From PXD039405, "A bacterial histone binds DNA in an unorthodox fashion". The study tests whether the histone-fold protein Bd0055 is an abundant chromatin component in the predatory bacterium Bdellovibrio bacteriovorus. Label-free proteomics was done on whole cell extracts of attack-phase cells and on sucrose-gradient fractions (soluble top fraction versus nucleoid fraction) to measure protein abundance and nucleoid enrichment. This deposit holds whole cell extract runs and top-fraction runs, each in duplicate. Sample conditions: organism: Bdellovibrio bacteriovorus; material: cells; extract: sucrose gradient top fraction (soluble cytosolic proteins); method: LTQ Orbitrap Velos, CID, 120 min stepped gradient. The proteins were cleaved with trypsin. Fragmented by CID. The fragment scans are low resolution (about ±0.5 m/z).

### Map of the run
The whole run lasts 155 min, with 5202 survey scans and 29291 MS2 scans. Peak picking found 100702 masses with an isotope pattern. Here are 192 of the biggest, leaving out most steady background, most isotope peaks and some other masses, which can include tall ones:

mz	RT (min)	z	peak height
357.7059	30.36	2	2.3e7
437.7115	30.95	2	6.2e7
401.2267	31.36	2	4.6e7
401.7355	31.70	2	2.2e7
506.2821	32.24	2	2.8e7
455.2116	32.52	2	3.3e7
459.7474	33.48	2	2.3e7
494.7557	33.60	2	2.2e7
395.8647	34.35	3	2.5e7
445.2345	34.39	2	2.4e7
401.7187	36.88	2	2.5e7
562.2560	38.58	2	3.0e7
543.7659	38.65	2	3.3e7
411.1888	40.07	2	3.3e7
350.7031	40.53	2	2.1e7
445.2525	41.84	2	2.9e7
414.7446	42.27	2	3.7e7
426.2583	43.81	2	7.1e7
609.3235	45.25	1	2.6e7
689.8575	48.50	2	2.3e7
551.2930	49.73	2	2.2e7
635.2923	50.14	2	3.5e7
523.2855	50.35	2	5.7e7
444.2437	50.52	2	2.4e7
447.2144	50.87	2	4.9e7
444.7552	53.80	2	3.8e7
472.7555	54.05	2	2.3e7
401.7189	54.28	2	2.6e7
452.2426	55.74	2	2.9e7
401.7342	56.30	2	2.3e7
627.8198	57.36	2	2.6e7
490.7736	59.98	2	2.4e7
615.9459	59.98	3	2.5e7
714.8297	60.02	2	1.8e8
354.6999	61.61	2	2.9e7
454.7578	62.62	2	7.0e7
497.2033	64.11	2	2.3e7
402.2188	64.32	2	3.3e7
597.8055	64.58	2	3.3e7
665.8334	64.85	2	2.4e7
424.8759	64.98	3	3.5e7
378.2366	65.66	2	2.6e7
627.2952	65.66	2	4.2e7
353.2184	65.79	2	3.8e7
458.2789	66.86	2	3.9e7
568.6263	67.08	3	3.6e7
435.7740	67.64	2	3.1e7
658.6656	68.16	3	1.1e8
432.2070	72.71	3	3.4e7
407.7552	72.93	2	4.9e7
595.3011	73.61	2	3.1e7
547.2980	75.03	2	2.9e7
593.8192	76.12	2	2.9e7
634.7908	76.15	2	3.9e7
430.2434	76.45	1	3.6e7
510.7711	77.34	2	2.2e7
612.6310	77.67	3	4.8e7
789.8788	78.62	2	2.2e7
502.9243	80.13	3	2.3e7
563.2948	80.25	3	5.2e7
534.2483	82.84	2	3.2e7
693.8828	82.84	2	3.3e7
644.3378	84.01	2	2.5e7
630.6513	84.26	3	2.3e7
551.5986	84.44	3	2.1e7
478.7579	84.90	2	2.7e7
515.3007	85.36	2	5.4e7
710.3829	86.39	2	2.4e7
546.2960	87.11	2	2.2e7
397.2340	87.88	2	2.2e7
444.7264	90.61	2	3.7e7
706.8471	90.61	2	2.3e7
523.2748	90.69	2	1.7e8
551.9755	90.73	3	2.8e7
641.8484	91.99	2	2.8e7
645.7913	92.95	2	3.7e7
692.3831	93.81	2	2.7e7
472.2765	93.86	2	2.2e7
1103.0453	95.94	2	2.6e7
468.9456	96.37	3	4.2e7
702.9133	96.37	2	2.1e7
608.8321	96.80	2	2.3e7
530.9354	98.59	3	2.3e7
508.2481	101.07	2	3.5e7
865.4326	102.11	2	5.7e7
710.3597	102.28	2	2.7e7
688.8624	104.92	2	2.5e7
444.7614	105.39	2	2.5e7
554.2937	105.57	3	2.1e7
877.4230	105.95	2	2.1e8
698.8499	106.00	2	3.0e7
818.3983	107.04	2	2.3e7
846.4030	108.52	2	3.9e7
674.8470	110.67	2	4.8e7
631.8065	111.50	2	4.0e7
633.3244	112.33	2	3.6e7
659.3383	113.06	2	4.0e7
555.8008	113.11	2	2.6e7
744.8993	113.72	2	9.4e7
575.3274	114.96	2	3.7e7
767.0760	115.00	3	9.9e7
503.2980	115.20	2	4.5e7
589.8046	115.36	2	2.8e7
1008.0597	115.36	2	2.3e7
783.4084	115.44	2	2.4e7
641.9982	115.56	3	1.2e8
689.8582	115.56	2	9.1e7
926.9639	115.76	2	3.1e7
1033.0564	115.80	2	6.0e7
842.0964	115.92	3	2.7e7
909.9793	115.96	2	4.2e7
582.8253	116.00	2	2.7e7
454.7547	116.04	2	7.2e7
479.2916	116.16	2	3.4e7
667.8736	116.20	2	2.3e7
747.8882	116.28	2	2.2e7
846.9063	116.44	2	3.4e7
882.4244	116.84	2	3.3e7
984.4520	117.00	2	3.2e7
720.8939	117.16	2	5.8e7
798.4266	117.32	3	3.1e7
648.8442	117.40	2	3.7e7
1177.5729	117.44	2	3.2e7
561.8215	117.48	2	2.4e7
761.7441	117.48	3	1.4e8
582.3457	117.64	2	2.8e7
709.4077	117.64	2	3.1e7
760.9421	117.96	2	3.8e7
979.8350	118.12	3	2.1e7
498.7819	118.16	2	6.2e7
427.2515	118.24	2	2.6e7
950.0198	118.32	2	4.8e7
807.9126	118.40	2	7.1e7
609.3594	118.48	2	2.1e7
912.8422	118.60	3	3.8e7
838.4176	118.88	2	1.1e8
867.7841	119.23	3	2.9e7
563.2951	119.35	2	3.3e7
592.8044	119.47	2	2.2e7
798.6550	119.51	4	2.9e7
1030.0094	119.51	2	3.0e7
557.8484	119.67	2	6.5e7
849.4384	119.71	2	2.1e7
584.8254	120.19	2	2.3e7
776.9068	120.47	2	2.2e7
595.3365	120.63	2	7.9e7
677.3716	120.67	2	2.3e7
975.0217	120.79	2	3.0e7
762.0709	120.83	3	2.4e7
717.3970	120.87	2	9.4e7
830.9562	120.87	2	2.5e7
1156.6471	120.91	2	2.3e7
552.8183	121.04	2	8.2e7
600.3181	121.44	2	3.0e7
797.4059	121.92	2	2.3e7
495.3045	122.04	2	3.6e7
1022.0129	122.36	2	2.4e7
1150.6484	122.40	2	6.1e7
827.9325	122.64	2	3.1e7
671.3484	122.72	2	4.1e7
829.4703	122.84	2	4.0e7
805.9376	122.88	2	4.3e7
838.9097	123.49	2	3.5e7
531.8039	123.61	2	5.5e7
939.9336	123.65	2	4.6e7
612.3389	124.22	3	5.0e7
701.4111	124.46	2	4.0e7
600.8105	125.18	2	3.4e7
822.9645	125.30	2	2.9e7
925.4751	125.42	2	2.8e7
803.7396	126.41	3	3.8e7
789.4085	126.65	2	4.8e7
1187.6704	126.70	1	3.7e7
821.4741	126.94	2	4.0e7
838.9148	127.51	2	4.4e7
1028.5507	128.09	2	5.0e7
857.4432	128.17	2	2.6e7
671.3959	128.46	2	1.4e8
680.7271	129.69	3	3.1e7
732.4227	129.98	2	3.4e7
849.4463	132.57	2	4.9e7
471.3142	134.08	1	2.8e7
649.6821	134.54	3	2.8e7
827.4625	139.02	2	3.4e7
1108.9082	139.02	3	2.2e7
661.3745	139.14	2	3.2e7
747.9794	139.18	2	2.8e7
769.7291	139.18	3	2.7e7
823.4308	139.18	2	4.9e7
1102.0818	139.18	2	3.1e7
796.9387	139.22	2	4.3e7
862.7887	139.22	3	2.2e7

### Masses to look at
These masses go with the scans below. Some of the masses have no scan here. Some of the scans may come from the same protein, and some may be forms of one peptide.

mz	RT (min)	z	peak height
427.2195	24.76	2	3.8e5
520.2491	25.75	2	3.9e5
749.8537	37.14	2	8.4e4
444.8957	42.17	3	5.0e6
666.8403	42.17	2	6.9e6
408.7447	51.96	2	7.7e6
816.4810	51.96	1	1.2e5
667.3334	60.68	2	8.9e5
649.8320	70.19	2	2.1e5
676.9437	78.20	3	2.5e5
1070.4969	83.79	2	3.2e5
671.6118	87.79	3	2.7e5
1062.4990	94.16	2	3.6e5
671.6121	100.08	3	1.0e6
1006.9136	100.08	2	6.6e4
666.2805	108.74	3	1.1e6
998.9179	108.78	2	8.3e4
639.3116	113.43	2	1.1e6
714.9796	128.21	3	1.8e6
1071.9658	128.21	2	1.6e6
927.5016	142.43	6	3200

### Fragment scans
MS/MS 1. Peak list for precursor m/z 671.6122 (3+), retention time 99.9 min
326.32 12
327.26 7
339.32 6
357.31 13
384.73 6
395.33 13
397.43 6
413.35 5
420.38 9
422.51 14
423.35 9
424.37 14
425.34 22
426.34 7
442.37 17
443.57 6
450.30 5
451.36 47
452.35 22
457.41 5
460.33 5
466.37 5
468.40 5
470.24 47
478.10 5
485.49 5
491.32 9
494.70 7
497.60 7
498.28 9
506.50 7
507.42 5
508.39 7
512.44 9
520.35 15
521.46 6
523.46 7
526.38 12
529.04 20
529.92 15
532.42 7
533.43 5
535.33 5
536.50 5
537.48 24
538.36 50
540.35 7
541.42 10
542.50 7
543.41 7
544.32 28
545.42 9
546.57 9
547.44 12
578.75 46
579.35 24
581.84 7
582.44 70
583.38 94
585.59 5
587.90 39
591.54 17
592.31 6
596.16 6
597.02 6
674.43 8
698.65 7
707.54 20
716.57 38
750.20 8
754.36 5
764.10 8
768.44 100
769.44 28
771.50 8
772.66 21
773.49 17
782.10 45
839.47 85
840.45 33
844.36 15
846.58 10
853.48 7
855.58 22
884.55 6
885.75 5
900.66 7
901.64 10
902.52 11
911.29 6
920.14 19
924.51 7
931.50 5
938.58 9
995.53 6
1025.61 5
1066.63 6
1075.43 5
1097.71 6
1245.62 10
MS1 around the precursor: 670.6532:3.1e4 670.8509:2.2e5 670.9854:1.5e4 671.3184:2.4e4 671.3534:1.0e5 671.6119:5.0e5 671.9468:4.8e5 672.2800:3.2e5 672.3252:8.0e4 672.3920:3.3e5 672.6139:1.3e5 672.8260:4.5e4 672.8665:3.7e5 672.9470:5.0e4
Assignment: SHDGNM(ox)GESGSVAWMFER
Match probability: 0.99
From: Probable transcriptional regulatory protein Bd1964 (Bd1964, P62033)
Fragment assignments:
768.44 y5
839.47 y6
582.44 y4
538.36 b11^2
451.36 y3
578.75 b12-18^2
782.10 b15^2
587.90 b12^2
716.57 b14^2
840.45 y6 M+1
769.44 y5 M+1
855.58 b16^2
707.54 b14-18^2
920.14 b17^2
844.36 b8
846.58 b16-18^2
1245.62 b13
938.58 y7
420.38 y6^2
397.43 b4
585.59 y10^2
1075.43 b11
1025.61 y8
466.37 b9^2
931.50 b9

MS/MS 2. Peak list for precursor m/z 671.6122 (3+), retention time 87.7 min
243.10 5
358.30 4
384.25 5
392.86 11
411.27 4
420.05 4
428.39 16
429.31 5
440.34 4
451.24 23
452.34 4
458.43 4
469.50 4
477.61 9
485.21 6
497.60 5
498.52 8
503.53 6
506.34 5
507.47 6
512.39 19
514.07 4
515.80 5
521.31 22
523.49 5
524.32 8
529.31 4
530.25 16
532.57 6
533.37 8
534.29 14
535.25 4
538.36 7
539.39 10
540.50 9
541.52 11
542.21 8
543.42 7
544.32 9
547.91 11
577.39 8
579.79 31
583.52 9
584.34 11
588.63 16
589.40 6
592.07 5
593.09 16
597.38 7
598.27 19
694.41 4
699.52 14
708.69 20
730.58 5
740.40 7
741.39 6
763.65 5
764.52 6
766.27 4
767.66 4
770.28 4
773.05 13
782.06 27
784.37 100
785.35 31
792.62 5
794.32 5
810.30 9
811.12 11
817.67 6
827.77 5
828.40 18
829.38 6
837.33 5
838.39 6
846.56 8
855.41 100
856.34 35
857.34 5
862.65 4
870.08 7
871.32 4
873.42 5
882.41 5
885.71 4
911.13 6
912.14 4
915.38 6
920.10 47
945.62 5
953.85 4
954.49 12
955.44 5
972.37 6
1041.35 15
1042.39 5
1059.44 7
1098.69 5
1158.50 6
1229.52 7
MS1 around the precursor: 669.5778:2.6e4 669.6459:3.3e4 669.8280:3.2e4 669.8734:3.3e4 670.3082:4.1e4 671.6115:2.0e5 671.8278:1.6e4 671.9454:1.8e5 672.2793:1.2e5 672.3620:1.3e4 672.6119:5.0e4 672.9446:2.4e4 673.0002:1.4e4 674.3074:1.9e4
The same precursor as scan 1, but 12 min earlier. A modification may sit on another residue here, which would move the fragments between the two sites. Shared peaks include scan 1's b15^2, b17^2 and y3.
Assignment: SHDGNMGESGSVAWM(ox)FER
Match probability: 0.99
From: Probable transcriptional regulatory protein Bd1964 (Bd1964, P62033)
Fragment assignments:
784.37 y5
855.41 y6
920.10 b17^2
856.34 y6 M+1
785.35 y5 M+1
579.79 b12^2
782.06 b15^2
451.24 y3
521.31 y8^2 or b11-18^2
708.69 b14^2
598.27 y4
828.40 b8 or y15-18^2
428.39 y6^2
530.25 b11^2
1041.35 b11-18 or y8
699.52 b14-18^2
773.05 b15-18^2
954.49 y7
584.34 y10-18^2
392.86 y5^2
810.30 b8-18
477.61 b10-18^2 or y7^2
846.56 b16-18^2
1059.44 b11
1229.52 b13
972.37 b10
838.39 y6-17
915.38 b9
1158.50 b12
955.44 y7 M+1
452.34 y3 M+1

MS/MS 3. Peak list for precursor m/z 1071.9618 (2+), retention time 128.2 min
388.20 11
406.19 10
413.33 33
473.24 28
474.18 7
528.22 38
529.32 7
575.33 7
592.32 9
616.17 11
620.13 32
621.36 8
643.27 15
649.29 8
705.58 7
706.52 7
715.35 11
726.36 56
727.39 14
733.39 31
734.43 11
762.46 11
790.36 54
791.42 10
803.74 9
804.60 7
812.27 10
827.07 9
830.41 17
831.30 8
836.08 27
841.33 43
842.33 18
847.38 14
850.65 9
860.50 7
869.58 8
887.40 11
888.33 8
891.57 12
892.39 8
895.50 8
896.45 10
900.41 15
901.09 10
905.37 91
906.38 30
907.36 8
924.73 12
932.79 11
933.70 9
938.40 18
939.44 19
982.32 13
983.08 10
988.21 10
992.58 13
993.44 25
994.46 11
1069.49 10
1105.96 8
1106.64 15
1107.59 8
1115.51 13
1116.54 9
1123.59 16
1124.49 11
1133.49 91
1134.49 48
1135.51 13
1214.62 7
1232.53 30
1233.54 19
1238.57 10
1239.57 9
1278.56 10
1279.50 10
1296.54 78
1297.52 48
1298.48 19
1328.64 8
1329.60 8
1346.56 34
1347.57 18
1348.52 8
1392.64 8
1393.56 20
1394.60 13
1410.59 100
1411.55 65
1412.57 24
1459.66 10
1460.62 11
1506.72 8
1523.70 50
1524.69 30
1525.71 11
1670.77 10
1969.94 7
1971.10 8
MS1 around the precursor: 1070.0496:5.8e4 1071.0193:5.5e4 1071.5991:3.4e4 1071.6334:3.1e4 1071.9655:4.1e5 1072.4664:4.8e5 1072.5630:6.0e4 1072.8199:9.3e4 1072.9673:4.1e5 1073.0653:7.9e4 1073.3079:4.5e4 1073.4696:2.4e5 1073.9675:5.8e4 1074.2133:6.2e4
Assignment: DVEEFLNYLDDM(ox)DDTHR
Match probability: 0.90
From: Probable transcriptional regulatory protein Bd1964 (Bd1964, P62033)
Fragment assignments:
1410.59 y11
1133.49 y9
905.37 y7
1296.54 y10
1411.55 y11 M+1
790.36 y6
1523.70 y12
1297.52 y10 M+1
1134.49 y9 M+1
528.22 y4
413.33 y3
620.13 b5
733.39 b6
1524.69 y12 M+1
906.38 y7 M+1
473.24 b4
836.08 y13^2
993.44 b8-17
1393.56 y11-17
830.41 b7-17
1123.59 b9
900.41 y14^2
643.27 y5
847.38 b7
1394.60 y11-17 M+1
1115.51 y9-18
994.46 b8-17 M+1
1124.49 b9 M+1
762.46 y12^2
887.40 y7-18
715.35 b6-18
734.43 b6 M+1
791.42 y6 M+1
1278.56 y10-18
1670.77 y13
1238.57 b10
592.32 a5
1116.54 y9-18 M+1
1239.57 b10 M+1
831.30 b7-17 M+1
1506.72 y12-17
1392.64 y11-18
529.32 y4 M+1
474.18 b4 M+1

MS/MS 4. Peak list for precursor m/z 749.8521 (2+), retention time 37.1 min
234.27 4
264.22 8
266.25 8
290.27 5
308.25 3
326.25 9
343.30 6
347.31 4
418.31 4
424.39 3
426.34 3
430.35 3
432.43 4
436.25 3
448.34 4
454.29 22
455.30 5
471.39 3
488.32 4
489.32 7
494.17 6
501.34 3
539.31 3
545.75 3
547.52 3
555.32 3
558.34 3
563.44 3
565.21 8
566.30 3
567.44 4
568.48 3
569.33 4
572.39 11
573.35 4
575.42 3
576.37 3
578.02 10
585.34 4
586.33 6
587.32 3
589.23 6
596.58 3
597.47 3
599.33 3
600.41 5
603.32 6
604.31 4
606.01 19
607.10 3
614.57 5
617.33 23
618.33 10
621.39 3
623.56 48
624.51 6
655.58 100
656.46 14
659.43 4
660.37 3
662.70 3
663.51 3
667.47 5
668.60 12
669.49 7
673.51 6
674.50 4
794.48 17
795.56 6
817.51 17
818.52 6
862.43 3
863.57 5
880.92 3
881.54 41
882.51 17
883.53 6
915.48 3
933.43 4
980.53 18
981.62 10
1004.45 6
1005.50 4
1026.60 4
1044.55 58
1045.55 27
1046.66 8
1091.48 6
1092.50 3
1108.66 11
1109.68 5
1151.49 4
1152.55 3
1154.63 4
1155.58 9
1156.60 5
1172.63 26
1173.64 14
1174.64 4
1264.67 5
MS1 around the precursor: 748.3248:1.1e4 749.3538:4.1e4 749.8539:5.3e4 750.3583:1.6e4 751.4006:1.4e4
Assignment: STHQYSGTAAM(ox)LSK with an M+1 precursor
Match probability: 0.99
From: Osmotically inducible protein OsmC (yhfA, Q6MNU5)
Fragment assignments:
655.58 y12^2
1044.55 y10
881.54 y9
1045.55 y10 M+1
1172.63 y11
617.33 b5
454.29 b4
794.48 y8
882.51 y9 M+1
1173.64 y11 M+1
618.33 b5 M+1
578.02 y11-18^2
1155.58 y11-17
326.25 b3
795.56 y8 M+1
1004.45 b10
1264.67 b12
1156.60 y11-17 M+1
863.57 y9-18
455.30 b4 M+1
1026.60 y10-18
234.27 y2
1005.50 b10 M+1
933.43 b9
1154.63 y11-18
347.31 y3
1151.49 b11
599.33 b5-18
862.43 b8
915.48 b9-18
426.34 a4
436.25 b4-18
308.25 b3-18
1152.55 b11 M+1

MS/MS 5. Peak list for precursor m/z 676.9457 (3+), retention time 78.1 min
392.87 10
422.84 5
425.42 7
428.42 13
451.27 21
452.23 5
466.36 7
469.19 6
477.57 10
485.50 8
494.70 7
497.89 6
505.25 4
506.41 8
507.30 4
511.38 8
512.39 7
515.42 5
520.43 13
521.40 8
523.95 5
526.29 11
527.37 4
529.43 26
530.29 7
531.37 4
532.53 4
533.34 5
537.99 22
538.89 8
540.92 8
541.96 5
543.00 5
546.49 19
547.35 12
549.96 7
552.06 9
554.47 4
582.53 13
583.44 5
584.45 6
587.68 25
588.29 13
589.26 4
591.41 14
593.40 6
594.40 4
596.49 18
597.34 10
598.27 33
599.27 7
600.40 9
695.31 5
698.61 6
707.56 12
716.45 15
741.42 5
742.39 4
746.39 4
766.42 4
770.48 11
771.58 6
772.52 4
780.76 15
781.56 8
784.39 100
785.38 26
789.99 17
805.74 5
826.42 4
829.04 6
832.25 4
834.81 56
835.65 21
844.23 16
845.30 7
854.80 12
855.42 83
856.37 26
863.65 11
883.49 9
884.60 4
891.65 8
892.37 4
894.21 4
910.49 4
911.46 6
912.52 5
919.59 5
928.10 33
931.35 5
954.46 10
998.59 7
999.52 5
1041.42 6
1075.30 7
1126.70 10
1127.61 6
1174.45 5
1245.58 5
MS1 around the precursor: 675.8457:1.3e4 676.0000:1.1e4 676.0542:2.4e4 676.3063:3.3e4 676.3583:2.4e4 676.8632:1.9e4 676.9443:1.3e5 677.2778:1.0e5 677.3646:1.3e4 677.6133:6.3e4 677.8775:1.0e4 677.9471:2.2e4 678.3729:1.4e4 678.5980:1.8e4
Relative to scan 1, this peptide measures about 16.00 Da heavier. The peaks in common include that scan's b8, b9, b12^2, b13, b14^2 and y3. Shifted by that mass, divided by the ion's charge: that scan's b15^2 to 789.99, b16^2 to 863.65, b17^2 to 928.10, y4 to 598.27, y5 to 784.39.
Assignment: SHDGNM(ox)GESGSVAWM(ox)FER
Match probability: 0.99
From: Probable transcriptional regulatory protein Bd1964 (Bd1964, P62033)
Fragment assignments:
784.39 y5
855.42 y6
598.27 y4
928.10 b17^2
785.38 y5 M+1
856.37 y6 M+1
529.43 b11-18^2
587.68 b12^2
451.27 y3
789.99 b15^2
844.23 b8
716.45 b14^2
428.42 y6^2
707.56 b14-18^2
863.65 b16^2
392.87 y5^2
954.46 y7
599.27 y4 M+1
494.70 b10^2
593.40 y10^2
1041.42 y8
931.35 b9
1245.58 b13
1174.45 b12
452.23 y3 M+1

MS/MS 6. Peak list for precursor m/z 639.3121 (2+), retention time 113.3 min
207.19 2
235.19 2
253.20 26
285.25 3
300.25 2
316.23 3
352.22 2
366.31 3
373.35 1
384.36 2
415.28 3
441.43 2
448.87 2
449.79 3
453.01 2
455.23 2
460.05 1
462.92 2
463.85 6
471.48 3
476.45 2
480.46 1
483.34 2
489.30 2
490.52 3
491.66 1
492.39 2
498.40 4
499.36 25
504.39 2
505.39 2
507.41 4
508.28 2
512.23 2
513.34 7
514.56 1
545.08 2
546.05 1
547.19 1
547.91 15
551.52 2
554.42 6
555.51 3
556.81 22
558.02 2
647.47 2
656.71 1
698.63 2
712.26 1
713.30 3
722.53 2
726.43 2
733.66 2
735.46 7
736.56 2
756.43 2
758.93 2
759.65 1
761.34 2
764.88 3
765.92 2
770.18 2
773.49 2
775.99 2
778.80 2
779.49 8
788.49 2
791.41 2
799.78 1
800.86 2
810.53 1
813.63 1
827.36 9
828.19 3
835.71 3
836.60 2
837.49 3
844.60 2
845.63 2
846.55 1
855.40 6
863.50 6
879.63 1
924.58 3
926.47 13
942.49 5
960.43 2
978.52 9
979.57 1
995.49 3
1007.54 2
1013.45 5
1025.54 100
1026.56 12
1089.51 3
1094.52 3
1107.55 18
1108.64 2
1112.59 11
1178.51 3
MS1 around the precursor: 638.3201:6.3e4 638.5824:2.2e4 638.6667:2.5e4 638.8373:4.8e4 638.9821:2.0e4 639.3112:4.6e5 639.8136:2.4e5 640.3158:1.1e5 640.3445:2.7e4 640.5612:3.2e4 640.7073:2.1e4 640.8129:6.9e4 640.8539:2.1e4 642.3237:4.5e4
Assignment: VAEDQVHFVSF
Match probability: 0.99
From: Osmotically inducible protein OsmC (yhfA, Q6MNU5)
Fragment assignments:
1025.54 b9
253.20 y2
499.36 y4
556.81 b10^2
1107.55 y9
547.91 b10-18^2
926.47 b8
1026.56 b9 M+1
1112.59 b10
978.52 y8
779.49 b7
735.46 y6
554.42 y9^2
863.50 y7
415.28 b4
1089.51 y9-18
1178.51 y10
1094.52 b10-18
235.19 y2-18
761.34 b7-18
1108.64 y9 M+1
736.56 y6 M+1
979.57 y8 M+1

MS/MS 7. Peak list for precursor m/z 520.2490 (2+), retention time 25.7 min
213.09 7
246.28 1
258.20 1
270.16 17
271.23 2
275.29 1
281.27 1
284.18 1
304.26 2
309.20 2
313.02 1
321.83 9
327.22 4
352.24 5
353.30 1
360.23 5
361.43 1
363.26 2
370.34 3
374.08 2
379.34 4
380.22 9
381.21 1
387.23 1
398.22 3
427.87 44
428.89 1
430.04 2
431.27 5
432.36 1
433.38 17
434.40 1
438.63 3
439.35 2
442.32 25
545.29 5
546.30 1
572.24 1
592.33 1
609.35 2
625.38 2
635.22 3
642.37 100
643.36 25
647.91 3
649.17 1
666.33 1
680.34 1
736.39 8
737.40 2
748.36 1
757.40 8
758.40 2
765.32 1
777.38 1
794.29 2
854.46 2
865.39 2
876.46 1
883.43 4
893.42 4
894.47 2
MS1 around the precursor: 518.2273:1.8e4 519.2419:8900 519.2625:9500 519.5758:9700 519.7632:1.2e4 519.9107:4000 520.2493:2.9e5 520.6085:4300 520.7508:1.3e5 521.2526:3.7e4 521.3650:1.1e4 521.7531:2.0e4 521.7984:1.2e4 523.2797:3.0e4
Assignment: AGGPDPNANAR
Match probability: 0.99
From: Probable transcriptional regulatory protein Bd1964 (Bd1964, P62033)
Fragment assignments:
642.37 y6
427.87 y8^2
643.36 y6 M+1
321.83 y6^2
380.22 b5-18
757.40 y7
431.27 y4
545.29 y5
360.23 y3
379.34 y7^2
893.42 y9-18
398.22 b5
625.38 y6-17
854.46 y8
758.40 y7 M+1
381.21 b5-18 M+1
546.30 y5 M+1
432.36 y4 M+1
361.43 y3 M+1

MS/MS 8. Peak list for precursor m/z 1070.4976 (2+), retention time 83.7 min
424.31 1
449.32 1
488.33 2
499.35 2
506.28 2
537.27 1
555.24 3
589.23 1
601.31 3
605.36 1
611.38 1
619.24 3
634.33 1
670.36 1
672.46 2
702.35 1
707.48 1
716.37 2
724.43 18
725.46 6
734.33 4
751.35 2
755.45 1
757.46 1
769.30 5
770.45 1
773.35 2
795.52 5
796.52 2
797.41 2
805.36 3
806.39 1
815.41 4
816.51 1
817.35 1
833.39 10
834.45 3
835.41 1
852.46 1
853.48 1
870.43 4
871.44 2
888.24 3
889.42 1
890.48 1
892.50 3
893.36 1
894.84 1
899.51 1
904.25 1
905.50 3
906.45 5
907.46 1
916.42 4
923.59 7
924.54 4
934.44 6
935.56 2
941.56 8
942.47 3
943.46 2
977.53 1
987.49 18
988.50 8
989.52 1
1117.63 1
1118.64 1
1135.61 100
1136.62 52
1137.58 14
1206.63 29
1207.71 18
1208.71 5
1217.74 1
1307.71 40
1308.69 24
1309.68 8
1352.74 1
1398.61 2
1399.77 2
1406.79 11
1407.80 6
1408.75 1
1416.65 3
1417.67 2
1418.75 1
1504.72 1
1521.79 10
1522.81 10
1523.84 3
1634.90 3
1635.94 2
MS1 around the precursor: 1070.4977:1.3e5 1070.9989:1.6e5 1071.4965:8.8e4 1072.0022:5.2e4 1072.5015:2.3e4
Assignment: GM(ox)EGDIDVTAPDQAPQGPTPK
Match probability: 0.99
From: Osmotically inducible protein OsmC (yhfA, Q6MNU5)
Fragment assignments:
1135.61 y11
1136.62 y11 M+1
1307.71 y13
1206.63 y12
1308.69 y13 M+1
987.49 b10-18
1207.71 y12 M+1
724.43 y7
1406.79 y14
1522.81 y15 M+1
1521.79 y15
833.39 b8
988.50 b10-18 M+1
923.59 y9
934.44 b9
725.46 y7 M+1
1407.80 y14 M+1
795.52 y8
815.41 b8-18
924.54 y9 M+1
734.33 b7
916.42 b9-18
834.45 b8 M+1
805.36 a8
619.24 b6
1634.90 y16
1416.65 b14
905.50 y9-18
601.31 b6-18
1417.67 b14 M+1
1398.61 b14-18
935.56 b9 M+1
488.33 b5-18
506.28 b5
716.37 b7-18
1635.94 y16 M+1
1399.77 b14-18 M+1
796.52 y8 M+1
816.51 b8-18 M+1

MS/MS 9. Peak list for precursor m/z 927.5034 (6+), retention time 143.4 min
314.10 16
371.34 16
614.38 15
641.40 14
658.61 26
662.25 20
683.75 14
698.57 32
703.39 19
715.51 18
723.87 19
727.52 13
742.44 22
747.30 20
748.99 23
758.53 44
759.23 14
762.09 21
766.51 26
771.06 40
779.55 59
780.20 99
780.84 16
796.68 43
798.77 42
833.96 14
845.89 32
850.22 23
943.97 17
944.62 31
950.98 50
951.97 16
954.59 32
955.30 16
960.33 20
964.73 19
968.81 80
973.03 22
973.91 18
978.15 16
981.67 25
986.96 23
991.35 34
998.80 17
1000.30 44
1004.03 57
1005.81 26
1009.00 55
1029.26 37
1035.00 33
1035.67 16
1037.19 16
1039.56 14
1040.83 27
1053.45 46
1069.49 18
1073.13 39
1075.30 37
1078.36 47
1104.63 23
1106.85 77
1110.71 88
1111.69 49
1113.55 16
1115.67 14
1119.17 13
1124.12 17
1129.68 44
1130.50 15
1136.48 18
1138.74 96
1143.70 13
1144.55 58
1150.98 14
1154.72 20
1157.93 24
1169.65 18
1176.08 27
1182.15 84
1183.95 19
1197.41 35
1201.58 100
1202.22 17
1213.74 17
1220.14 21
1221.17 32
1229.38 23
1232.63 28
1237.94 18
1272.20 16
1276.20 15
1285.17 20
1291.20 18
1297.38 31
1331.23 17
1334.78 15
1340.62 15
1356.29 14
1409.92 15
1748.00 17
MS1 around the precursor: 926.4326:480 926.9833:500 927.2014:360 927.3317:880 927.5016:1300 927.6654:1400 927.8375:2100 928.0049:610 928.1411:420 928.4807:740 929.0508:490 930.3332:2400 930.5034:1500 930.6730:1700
Assignment: unidentified

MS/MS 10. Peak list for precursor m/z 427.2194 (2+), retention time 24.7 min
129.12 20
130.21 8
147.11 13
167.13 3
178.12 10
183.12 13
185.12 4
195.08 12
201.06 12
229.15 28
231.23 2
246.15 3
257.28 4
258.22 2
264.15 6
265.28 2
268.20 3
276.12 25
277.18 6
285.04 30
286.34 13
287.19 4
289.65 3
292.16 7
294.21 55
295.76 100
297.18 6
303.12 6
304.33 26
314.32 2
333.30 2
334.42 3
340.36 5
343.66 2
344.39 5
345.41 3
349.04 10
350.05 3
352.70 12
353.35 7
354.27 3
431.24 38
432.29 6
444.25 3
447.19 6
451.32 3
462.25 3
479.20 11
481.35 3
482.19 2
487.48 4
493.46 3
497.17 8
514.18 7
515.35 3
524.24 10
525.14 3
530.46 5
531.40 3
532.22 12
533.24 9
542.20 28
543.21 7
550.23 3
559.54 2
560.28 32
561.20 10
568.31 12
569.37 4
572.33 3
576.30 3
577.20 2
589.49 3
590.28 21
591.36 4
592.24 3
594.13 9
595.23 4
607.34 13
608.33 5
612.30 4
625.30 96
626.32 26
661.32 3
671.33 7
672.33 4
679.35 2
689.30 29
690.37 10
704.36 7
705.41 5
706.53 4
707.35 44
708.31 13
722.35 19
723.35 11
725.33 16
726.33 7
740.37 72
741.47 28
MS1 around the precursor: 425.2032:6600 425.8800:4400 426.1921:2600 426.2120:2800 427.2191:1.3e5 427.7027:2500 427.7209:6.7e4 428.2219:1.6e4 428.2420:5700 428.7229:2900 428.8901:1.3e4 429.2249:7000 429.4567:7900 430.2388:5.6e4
Assignment: IDGHHFK
Match probability: 0.99
From: Osmotically inducible protein OsmC (yhfA, Q6MNU5)
Fragment assignments:
625.30 y5
740.37 y6
294.21 y2
707.35 b6
431.24 y3
560.28 b5
285.04 y4^2
689.30 b6-18
229.15 b2
542.20 b5-18
741.47 y6 M+1
626.32 y5 M+1
129.12 y1-18
722.35 y6-18
708.31 b6 M+1
147.11 y1
201.06 a2
568.31 y4
690.37 b6-18 M+1
561.20 b5 M+1
543.21 b5-18 M+1
432.29 y3 M+1
569.37 y4 M+1
268.20 b3-18

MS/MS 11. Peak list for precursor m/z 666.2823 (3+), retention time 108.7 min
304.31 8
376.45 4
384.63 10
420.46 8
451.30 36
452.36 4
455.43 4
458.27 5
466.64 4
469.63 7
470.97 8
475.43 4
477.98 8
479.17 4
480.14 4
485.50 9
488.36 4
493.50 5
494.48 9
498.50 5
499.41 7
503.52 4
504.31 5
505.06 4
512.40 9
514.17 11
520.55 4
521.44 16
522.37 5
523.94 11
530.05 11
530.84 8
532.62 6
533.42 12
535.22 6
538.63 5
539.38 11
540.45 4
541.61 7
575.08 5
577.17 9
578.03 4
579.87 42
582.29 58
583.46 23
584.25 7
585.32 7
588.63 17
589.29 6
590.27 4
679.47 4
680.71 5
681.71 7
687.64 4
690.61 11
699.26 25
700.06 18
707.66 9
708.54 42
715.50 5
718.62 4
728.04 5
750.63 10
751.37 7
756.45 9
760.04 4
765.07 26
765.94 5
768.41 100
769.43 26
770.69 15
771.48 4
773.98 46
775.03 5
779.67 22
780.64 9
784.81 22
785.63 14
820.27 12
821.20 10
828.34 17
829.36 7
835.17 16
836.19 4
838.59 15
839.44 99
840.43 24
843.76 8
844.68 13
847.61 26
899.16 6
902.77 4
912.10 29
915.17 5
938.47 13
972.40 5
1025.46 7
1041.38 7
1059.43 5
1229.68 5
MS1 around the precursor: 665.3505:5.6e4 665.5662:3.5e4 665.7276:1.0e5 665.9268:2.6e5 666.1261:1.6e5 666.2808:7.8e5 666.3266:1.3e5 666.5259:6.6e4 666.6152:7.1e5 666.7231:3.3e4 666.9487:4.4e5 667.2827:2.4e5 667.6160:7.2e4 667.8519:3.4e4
Against scan 1, the neutral mass is about 15.99 Da lighter. Recurring here: that scan's y3, y4, y5, y6, y7, y8 and y10^2. Shifted by that mass, divided by the ion's charge: that scan's b8 to 828.34, b9^2 to 458.27, b11 to 1059.43, b12^2 to 579.87, b14^2 to 708.54.
Assignment: SHDGNMGESGSVAWMFER
Match probability: 0.99
From: Probable transcriptional regulatory protein Bd1964 (Bd1964, P62033)
Fragment assignments:
768.41 y5
839.44 y6
582.29 y4
773.98 b15^2
708.54 b14^2
579.87 b12^2
451.30 y3
912.10 b17^2
769.43 y5 M+1
765.07 b15-18^2
847.61 b16^2
699.26 b7
840.43 y6 M+1
583.46 y4 M+1
828.34 b8
521.44 b11-18^2
838.59 b16-18^2
938.47 y7
304.31 y2
751.37 y5-17
1041.38 b11-18
585.32 y10^2
1025.46 y8
458.27 b9^2
1059.43 b11
972.40 b10
452.36 y3 M+1

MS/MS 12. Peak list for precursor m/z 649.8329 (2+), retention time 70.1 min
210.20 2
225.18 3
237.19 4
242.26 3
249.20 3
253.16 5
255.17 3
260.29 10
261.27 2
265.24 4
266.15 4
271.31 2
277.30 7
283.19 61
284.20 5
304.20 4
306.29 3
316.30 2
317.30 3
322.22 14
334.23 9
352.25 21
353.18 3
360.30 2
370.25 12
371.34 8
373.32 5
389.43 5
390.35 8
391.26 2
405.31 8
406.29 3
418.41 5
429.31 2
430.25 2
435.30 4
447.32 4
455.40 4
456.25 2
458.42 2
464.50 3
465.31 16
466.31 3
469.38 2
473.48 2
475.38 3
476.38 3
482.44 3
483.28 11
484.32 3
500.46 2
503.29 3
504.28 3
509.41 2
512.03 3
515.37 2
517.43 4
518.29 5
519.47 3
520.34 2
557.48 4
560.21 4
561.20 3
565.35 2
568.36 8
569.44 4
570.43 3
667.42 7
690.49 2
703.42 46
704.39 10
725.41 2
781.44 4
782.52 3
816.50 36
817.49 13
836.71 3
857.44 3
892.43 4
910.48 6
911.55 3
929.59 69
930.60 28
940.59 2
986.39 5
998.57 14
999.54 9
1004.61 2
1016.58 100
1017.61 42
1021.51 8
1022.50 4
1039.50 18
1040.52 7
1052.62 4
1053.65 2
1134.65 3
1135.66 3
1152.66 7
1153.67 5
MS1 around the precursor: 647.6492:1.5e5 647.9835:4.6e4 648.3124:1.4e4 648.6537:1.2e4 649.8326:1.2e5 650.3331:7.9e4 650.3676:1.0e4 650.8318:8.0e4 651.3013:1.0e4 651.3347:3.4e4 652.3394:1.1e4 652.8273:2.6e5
Assignment: none found

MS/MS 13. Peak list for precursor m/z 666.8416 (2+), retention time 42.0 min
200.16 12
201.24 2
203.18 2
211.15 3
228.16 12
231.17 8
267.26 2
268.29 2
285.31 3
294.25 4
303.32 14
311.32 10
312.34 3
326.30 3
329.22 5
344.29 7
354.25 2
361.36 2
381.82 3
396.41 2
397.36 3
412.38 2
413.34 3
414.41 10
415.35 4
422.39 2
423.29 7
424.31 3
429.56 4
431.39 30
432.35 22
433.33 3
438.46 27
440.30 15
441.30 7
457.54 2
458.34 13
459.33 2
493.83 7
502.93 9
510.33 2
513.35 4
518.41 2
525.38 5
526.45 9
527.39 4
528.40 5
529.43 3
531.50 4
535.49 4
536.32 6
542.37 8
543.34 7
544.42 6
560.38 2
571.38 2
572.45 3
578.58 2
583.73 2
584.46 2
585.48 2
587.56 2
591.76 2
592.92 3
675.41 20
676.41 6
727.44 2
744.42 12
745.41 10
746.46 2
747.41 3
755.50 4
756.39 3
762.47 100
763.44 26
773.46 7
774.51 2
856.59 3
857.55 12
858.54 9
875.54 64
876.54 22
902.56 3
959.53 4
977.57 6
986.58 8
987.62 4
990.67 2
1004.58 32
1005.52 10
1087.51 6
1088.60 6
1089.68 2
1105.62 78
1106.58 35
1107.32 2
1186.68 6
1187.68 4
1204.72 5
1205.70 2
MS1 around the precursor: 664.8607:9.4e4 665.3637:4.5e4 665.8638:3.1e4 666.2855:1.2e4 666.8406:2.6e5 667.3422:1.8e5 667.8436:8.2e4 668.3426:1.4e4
Assignment: NITELSDEQRK
Match probability: 0.99
From: Probable transcriptional regulatory protein Bd1964 (Bd1964, P62033)
Fragment assignments:
762.47 y6
1105.62 y9
875.54 y7
1106.58 y9 M+1
1004.58 y8
431.39 y3
438.46 y7^2
763.44 y6 M+1
876.54 y7 M+1
675.41 y5
440.30 b4-18
303.32 y2
458.34 b4
857.55 y7-18
228.16 b2
200.16 a2
744.42 y6-18
311.32 b3-18
1005.52 y8 M+1
414.41 y3-17
502.93 y8^2
542.37 y4-18
986.58 y8-18
773.46 b7
1088.60 y9-17
1087.51 y9-18
676.41 y5 M+1
1186.68 b10
329.22 b3
755.50 b7-18
1187.68 b10 M+1
415.35 y3-17 M+1
285.31 y2-18
211.15 b2-17
413.34 y3-18
902.56 b8
571.38 b5
560.38 y4
459.33 b4 M+1
1089.68 y9-17 M+1
774.51 b7 M+1

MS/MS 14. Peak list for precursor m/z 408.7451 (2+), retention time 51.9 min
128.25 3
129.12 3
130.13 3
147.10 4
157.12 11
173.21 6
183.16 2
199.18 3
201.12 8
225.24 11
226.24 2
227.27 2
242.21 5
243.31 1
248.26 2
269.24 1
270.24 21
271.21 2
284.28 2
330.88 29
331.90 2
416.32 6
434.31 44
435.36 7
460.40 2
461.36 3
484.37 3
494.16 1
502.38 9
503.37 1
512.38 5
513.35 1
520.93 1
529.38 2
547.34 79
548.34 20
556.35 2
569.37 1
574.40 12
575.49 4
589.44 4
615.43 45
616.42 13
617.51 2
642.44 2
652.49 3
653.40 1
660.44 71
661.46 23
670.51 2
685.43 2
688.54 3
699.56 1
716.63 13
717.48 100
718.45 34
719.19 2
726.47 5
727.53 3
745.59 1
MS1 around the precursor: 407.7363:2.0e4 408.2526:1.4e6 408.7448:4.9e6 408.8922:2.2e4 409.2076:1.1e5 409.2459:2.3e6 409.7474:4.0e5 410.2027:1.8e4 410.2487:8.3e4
Assignment: VGLIEGTK
Match probability: 0.99
From: Probable transcriptional regulatory protein Bd1964 (Bd1964, P62033)
Fragment assignments:
717.48 y7
547.34 y5
660.44 y6
434.31 y4
718.45 y7 M+1
330.88 y6^2
661.46 y6 M+1
270.24 b3
548.34 y5 M+1
157.12 b2
435.36 y4 M+1
416.32 y4-18
242.21 a3
512.38 b5
147.10 y1
484.37 a5
652.49 b7-18
248.26 y2
670.51 b7
653.40 b7-18 M+1
513.35 b5 M+1

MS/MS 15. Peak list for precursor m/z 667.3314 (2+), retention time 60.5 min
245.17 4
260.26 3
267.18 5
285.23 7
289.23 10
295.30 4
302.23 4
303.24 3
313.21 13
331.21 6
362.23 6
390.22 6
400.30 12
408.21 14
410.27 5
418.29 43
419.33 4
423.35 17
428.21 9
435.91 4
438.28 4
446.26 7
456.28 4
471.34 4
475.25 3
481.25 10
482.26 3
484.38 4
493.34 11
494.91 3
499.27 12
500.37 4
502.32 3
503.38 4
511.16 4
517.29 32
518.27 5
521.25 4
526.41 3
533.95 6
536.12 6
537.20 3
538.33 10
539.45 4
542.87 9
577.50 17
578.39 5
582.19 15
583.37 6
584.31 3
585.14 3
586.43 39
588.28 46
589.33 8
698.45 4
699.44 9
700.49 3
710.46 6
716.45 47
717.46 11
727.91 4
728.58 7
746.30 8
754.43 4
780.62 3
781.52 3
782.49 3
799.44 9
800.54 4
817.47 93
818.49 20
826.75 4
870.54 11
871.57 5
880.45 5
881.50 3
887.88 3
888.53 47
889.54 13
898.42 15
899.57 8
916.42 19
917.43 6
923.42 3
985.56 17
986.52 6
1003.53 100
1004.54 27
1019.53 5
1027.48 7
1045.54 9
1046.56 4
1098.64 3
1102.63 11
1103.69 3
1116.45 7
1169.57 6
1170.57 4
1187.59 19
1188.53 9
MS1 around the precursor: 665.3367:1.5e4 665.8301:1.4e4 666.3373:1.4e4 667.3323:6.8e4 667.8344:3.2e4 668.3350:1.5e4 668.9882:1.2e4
Assignment: GSSVDATQAVEAAK
Match probability: 0.99
From: Osmotically inducible protein OsmC (yhfA, Q6MNU5)
Fragment assignments:
1003.53 y10
817.47 y8
888.53 y9
716.45 y7
588.28 y6
418.29 y4
586.43 y12-18^2
517.29 y5 or b6
1004.54 y10 M+1
818.49 y8 M+1
916.42 b10
1187.59 b13
985.56 y10-18
898.42 b10-18
313.21 b4-18
889.54 y9 M+1
400.30 y4-18 or y8-18^2
499.27 b6-18
870.54 y9-18
717.46 y7 M+1
493.34 y10-18^2
1102.63 y11
289.23 y3
799.44 b9-18 or y8-18
1188.53 b13 M+1
1045.54 b11
542.87 y11-18^2
699.44 y7-17
428.21 b5-18
746.30 b8
589.33 y6 M+1
446.26 b5
1027.48 b11-18
1116.45 b12
1169.57 b13-18
331.21 b4
917.43 b10 M+1
419.33 y4 M+1
698.45 y7-18
1046.56 b11 M+1
700.49 y7-17 M+1
1103.69 y11 M+1

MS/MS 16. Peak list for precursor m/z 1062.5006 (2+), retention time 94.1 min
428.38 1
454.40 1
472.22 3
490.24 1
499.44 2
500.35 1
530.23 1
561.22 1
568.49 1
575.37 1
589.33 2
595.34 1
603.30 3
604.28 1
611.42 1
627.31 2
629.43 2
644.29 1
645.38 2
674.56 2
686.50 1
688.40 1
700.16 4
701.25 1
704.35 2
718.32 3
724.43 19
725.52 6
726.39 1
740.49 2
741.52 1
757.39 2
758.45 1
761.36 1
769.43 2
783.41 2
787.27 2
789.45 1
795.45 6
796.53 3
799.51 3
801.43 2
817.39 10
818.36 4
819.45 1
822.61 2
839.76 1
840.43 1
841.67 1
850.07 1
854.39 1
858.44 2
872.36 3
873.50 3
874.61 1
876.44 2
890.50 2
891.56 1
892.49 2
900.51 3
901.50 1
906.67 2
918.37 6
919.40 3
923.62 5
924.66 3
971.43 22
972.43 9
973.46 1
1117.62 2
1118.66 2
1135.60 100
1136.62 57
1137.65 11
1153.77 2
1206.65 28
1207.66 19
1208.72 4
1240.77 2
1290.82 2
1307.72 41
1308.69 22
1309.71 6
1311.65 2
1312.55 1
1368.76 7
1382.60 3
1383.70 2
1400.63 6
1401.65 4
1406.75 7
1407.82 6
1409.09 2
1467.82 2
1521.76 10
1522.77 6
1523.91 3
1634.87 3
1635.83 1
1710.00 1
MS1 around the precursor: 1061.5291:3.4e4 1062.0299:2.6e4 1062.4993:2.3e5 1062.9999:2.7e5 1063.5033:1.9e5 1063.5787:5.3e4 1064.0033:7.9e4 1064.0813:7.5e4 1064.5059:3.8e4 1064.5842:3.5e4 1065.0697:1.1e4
Compared with scan 8, this peptide measures about 15.99 Da lighter. The peaks in common include scan 8's y8, y9, y11, y12, y13, y14, y15 and y16. Shifted by that mass: scan 8's b6 to 603.30, b7 to 718.32, b8 to 817.39, b9 to 918.37, b14 to 1400.63.
Assignment: GMEGDIDVTAPDQAPQGPTPK
Match probability: 0.99
From: Osmotically inducible protein OsmC (yhfA, Q6MNU5)
Fragment assignments:
1135.60 y11
1136.62 y11 M+1
1307.72 y13
1206.65 y12
1308.69 y13 M+1
971.43 b10-18
724.43 y7
1207.66 y12 M+1
817.39 b8
1521.76 y15
972.43 b10-18 M+1
1406.75 y14
918.37 b9
1400.63 b14
1522.77 y15 M+1
725.52 y7 M+1
795.45 y8
1407.82 y14 M+1
923.62 y9
818.36 b8 M+1
700.16 b7-18
1401.65 b14 M+1
924.66 y9 M+1
900.51 b9-18
1634.87 y16
603.30 b6
718.32 b7
1382.60 b14-18
472.22 b5-18
919.40 b9 M+1
796.53 y8 M+1
1118.66 y11-17
1635.83 y16 M+1
901.50 b9-18 M+1
604.28 b6 M+1
701.25 b7-18 M+1

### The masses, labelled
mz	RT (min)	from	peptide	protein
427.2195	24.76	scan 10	IDGHHFK	yhfA
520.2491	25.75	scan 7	AGGPDPNANAR	Bd1964
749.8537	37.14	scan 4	STHQYSGTAAM(ox)LSK with an M+1 precursor	yhfA
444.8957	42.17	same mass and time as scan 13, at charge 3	NITELSDEQRK	Bd1964
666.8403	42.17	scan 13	NITELSDEQRK	Bd1964
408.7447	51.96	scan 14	VGLIEGTK	Bd1964
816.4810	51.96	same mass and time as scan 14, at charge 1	VGLIEGTK	Bd1964
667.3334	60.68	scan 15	GSSVDATQAVEAAK	yhfA
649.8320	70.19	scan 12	unlabelled	-
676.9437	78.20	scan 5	SHDGNM(ox)GESGSVAWM(ox)FER	Bd1964
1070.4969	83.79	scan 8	GM(ox)EGDIDVTAPDQAPQGPTPK	yhfA
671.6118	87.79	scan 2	SHDGNMGESGSVAWM(ox)FER	Bd1964
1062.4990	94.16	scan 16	GMEGDIDVTAPDQAPQGPTPK	yhfA
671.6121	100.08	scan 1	SHDGNM(ox)GESGSVAWMFER	Bd1964
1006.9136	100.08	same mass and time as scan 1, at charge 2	SHDGNM(ox)GESGSVAWMFER	Bd1964
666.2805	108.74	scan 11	SHDGNMGESGSVAWMFER	Bd1964
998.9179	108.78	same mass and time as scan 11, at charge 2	SHDGNMGESGSVAWMFER	Bd1964
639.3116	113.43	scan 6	VAEDQVHFVSF	yhfA
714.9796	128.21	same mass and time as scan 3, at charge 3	DVEEFLNYLDDM(ox)DDTHR	Bd1964
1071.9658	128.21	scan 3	DVEEFLNYLDDM(ox)DDTHR	Bd1964
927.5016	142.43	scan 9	unlabelled	-

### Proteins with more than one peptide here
- Scans 1, 2, 3, 5, 7, 11, 13 and 14: 5 peptides of Probable transcriptional regulatory protein Bd1964 (Bd1964, P62033). These scans cover residues 34-44, 116-141 and 200-227 of its 232 residues.
- Scans 4, 6, 8, 10, 15 and 16: 5 peptides of Osmotically inducible protein OsmC (yhfA, Q6MNU5). These scans cover residues 8-14, 19-39, 95-108, 110-123 and 138-148 of its 148 residues.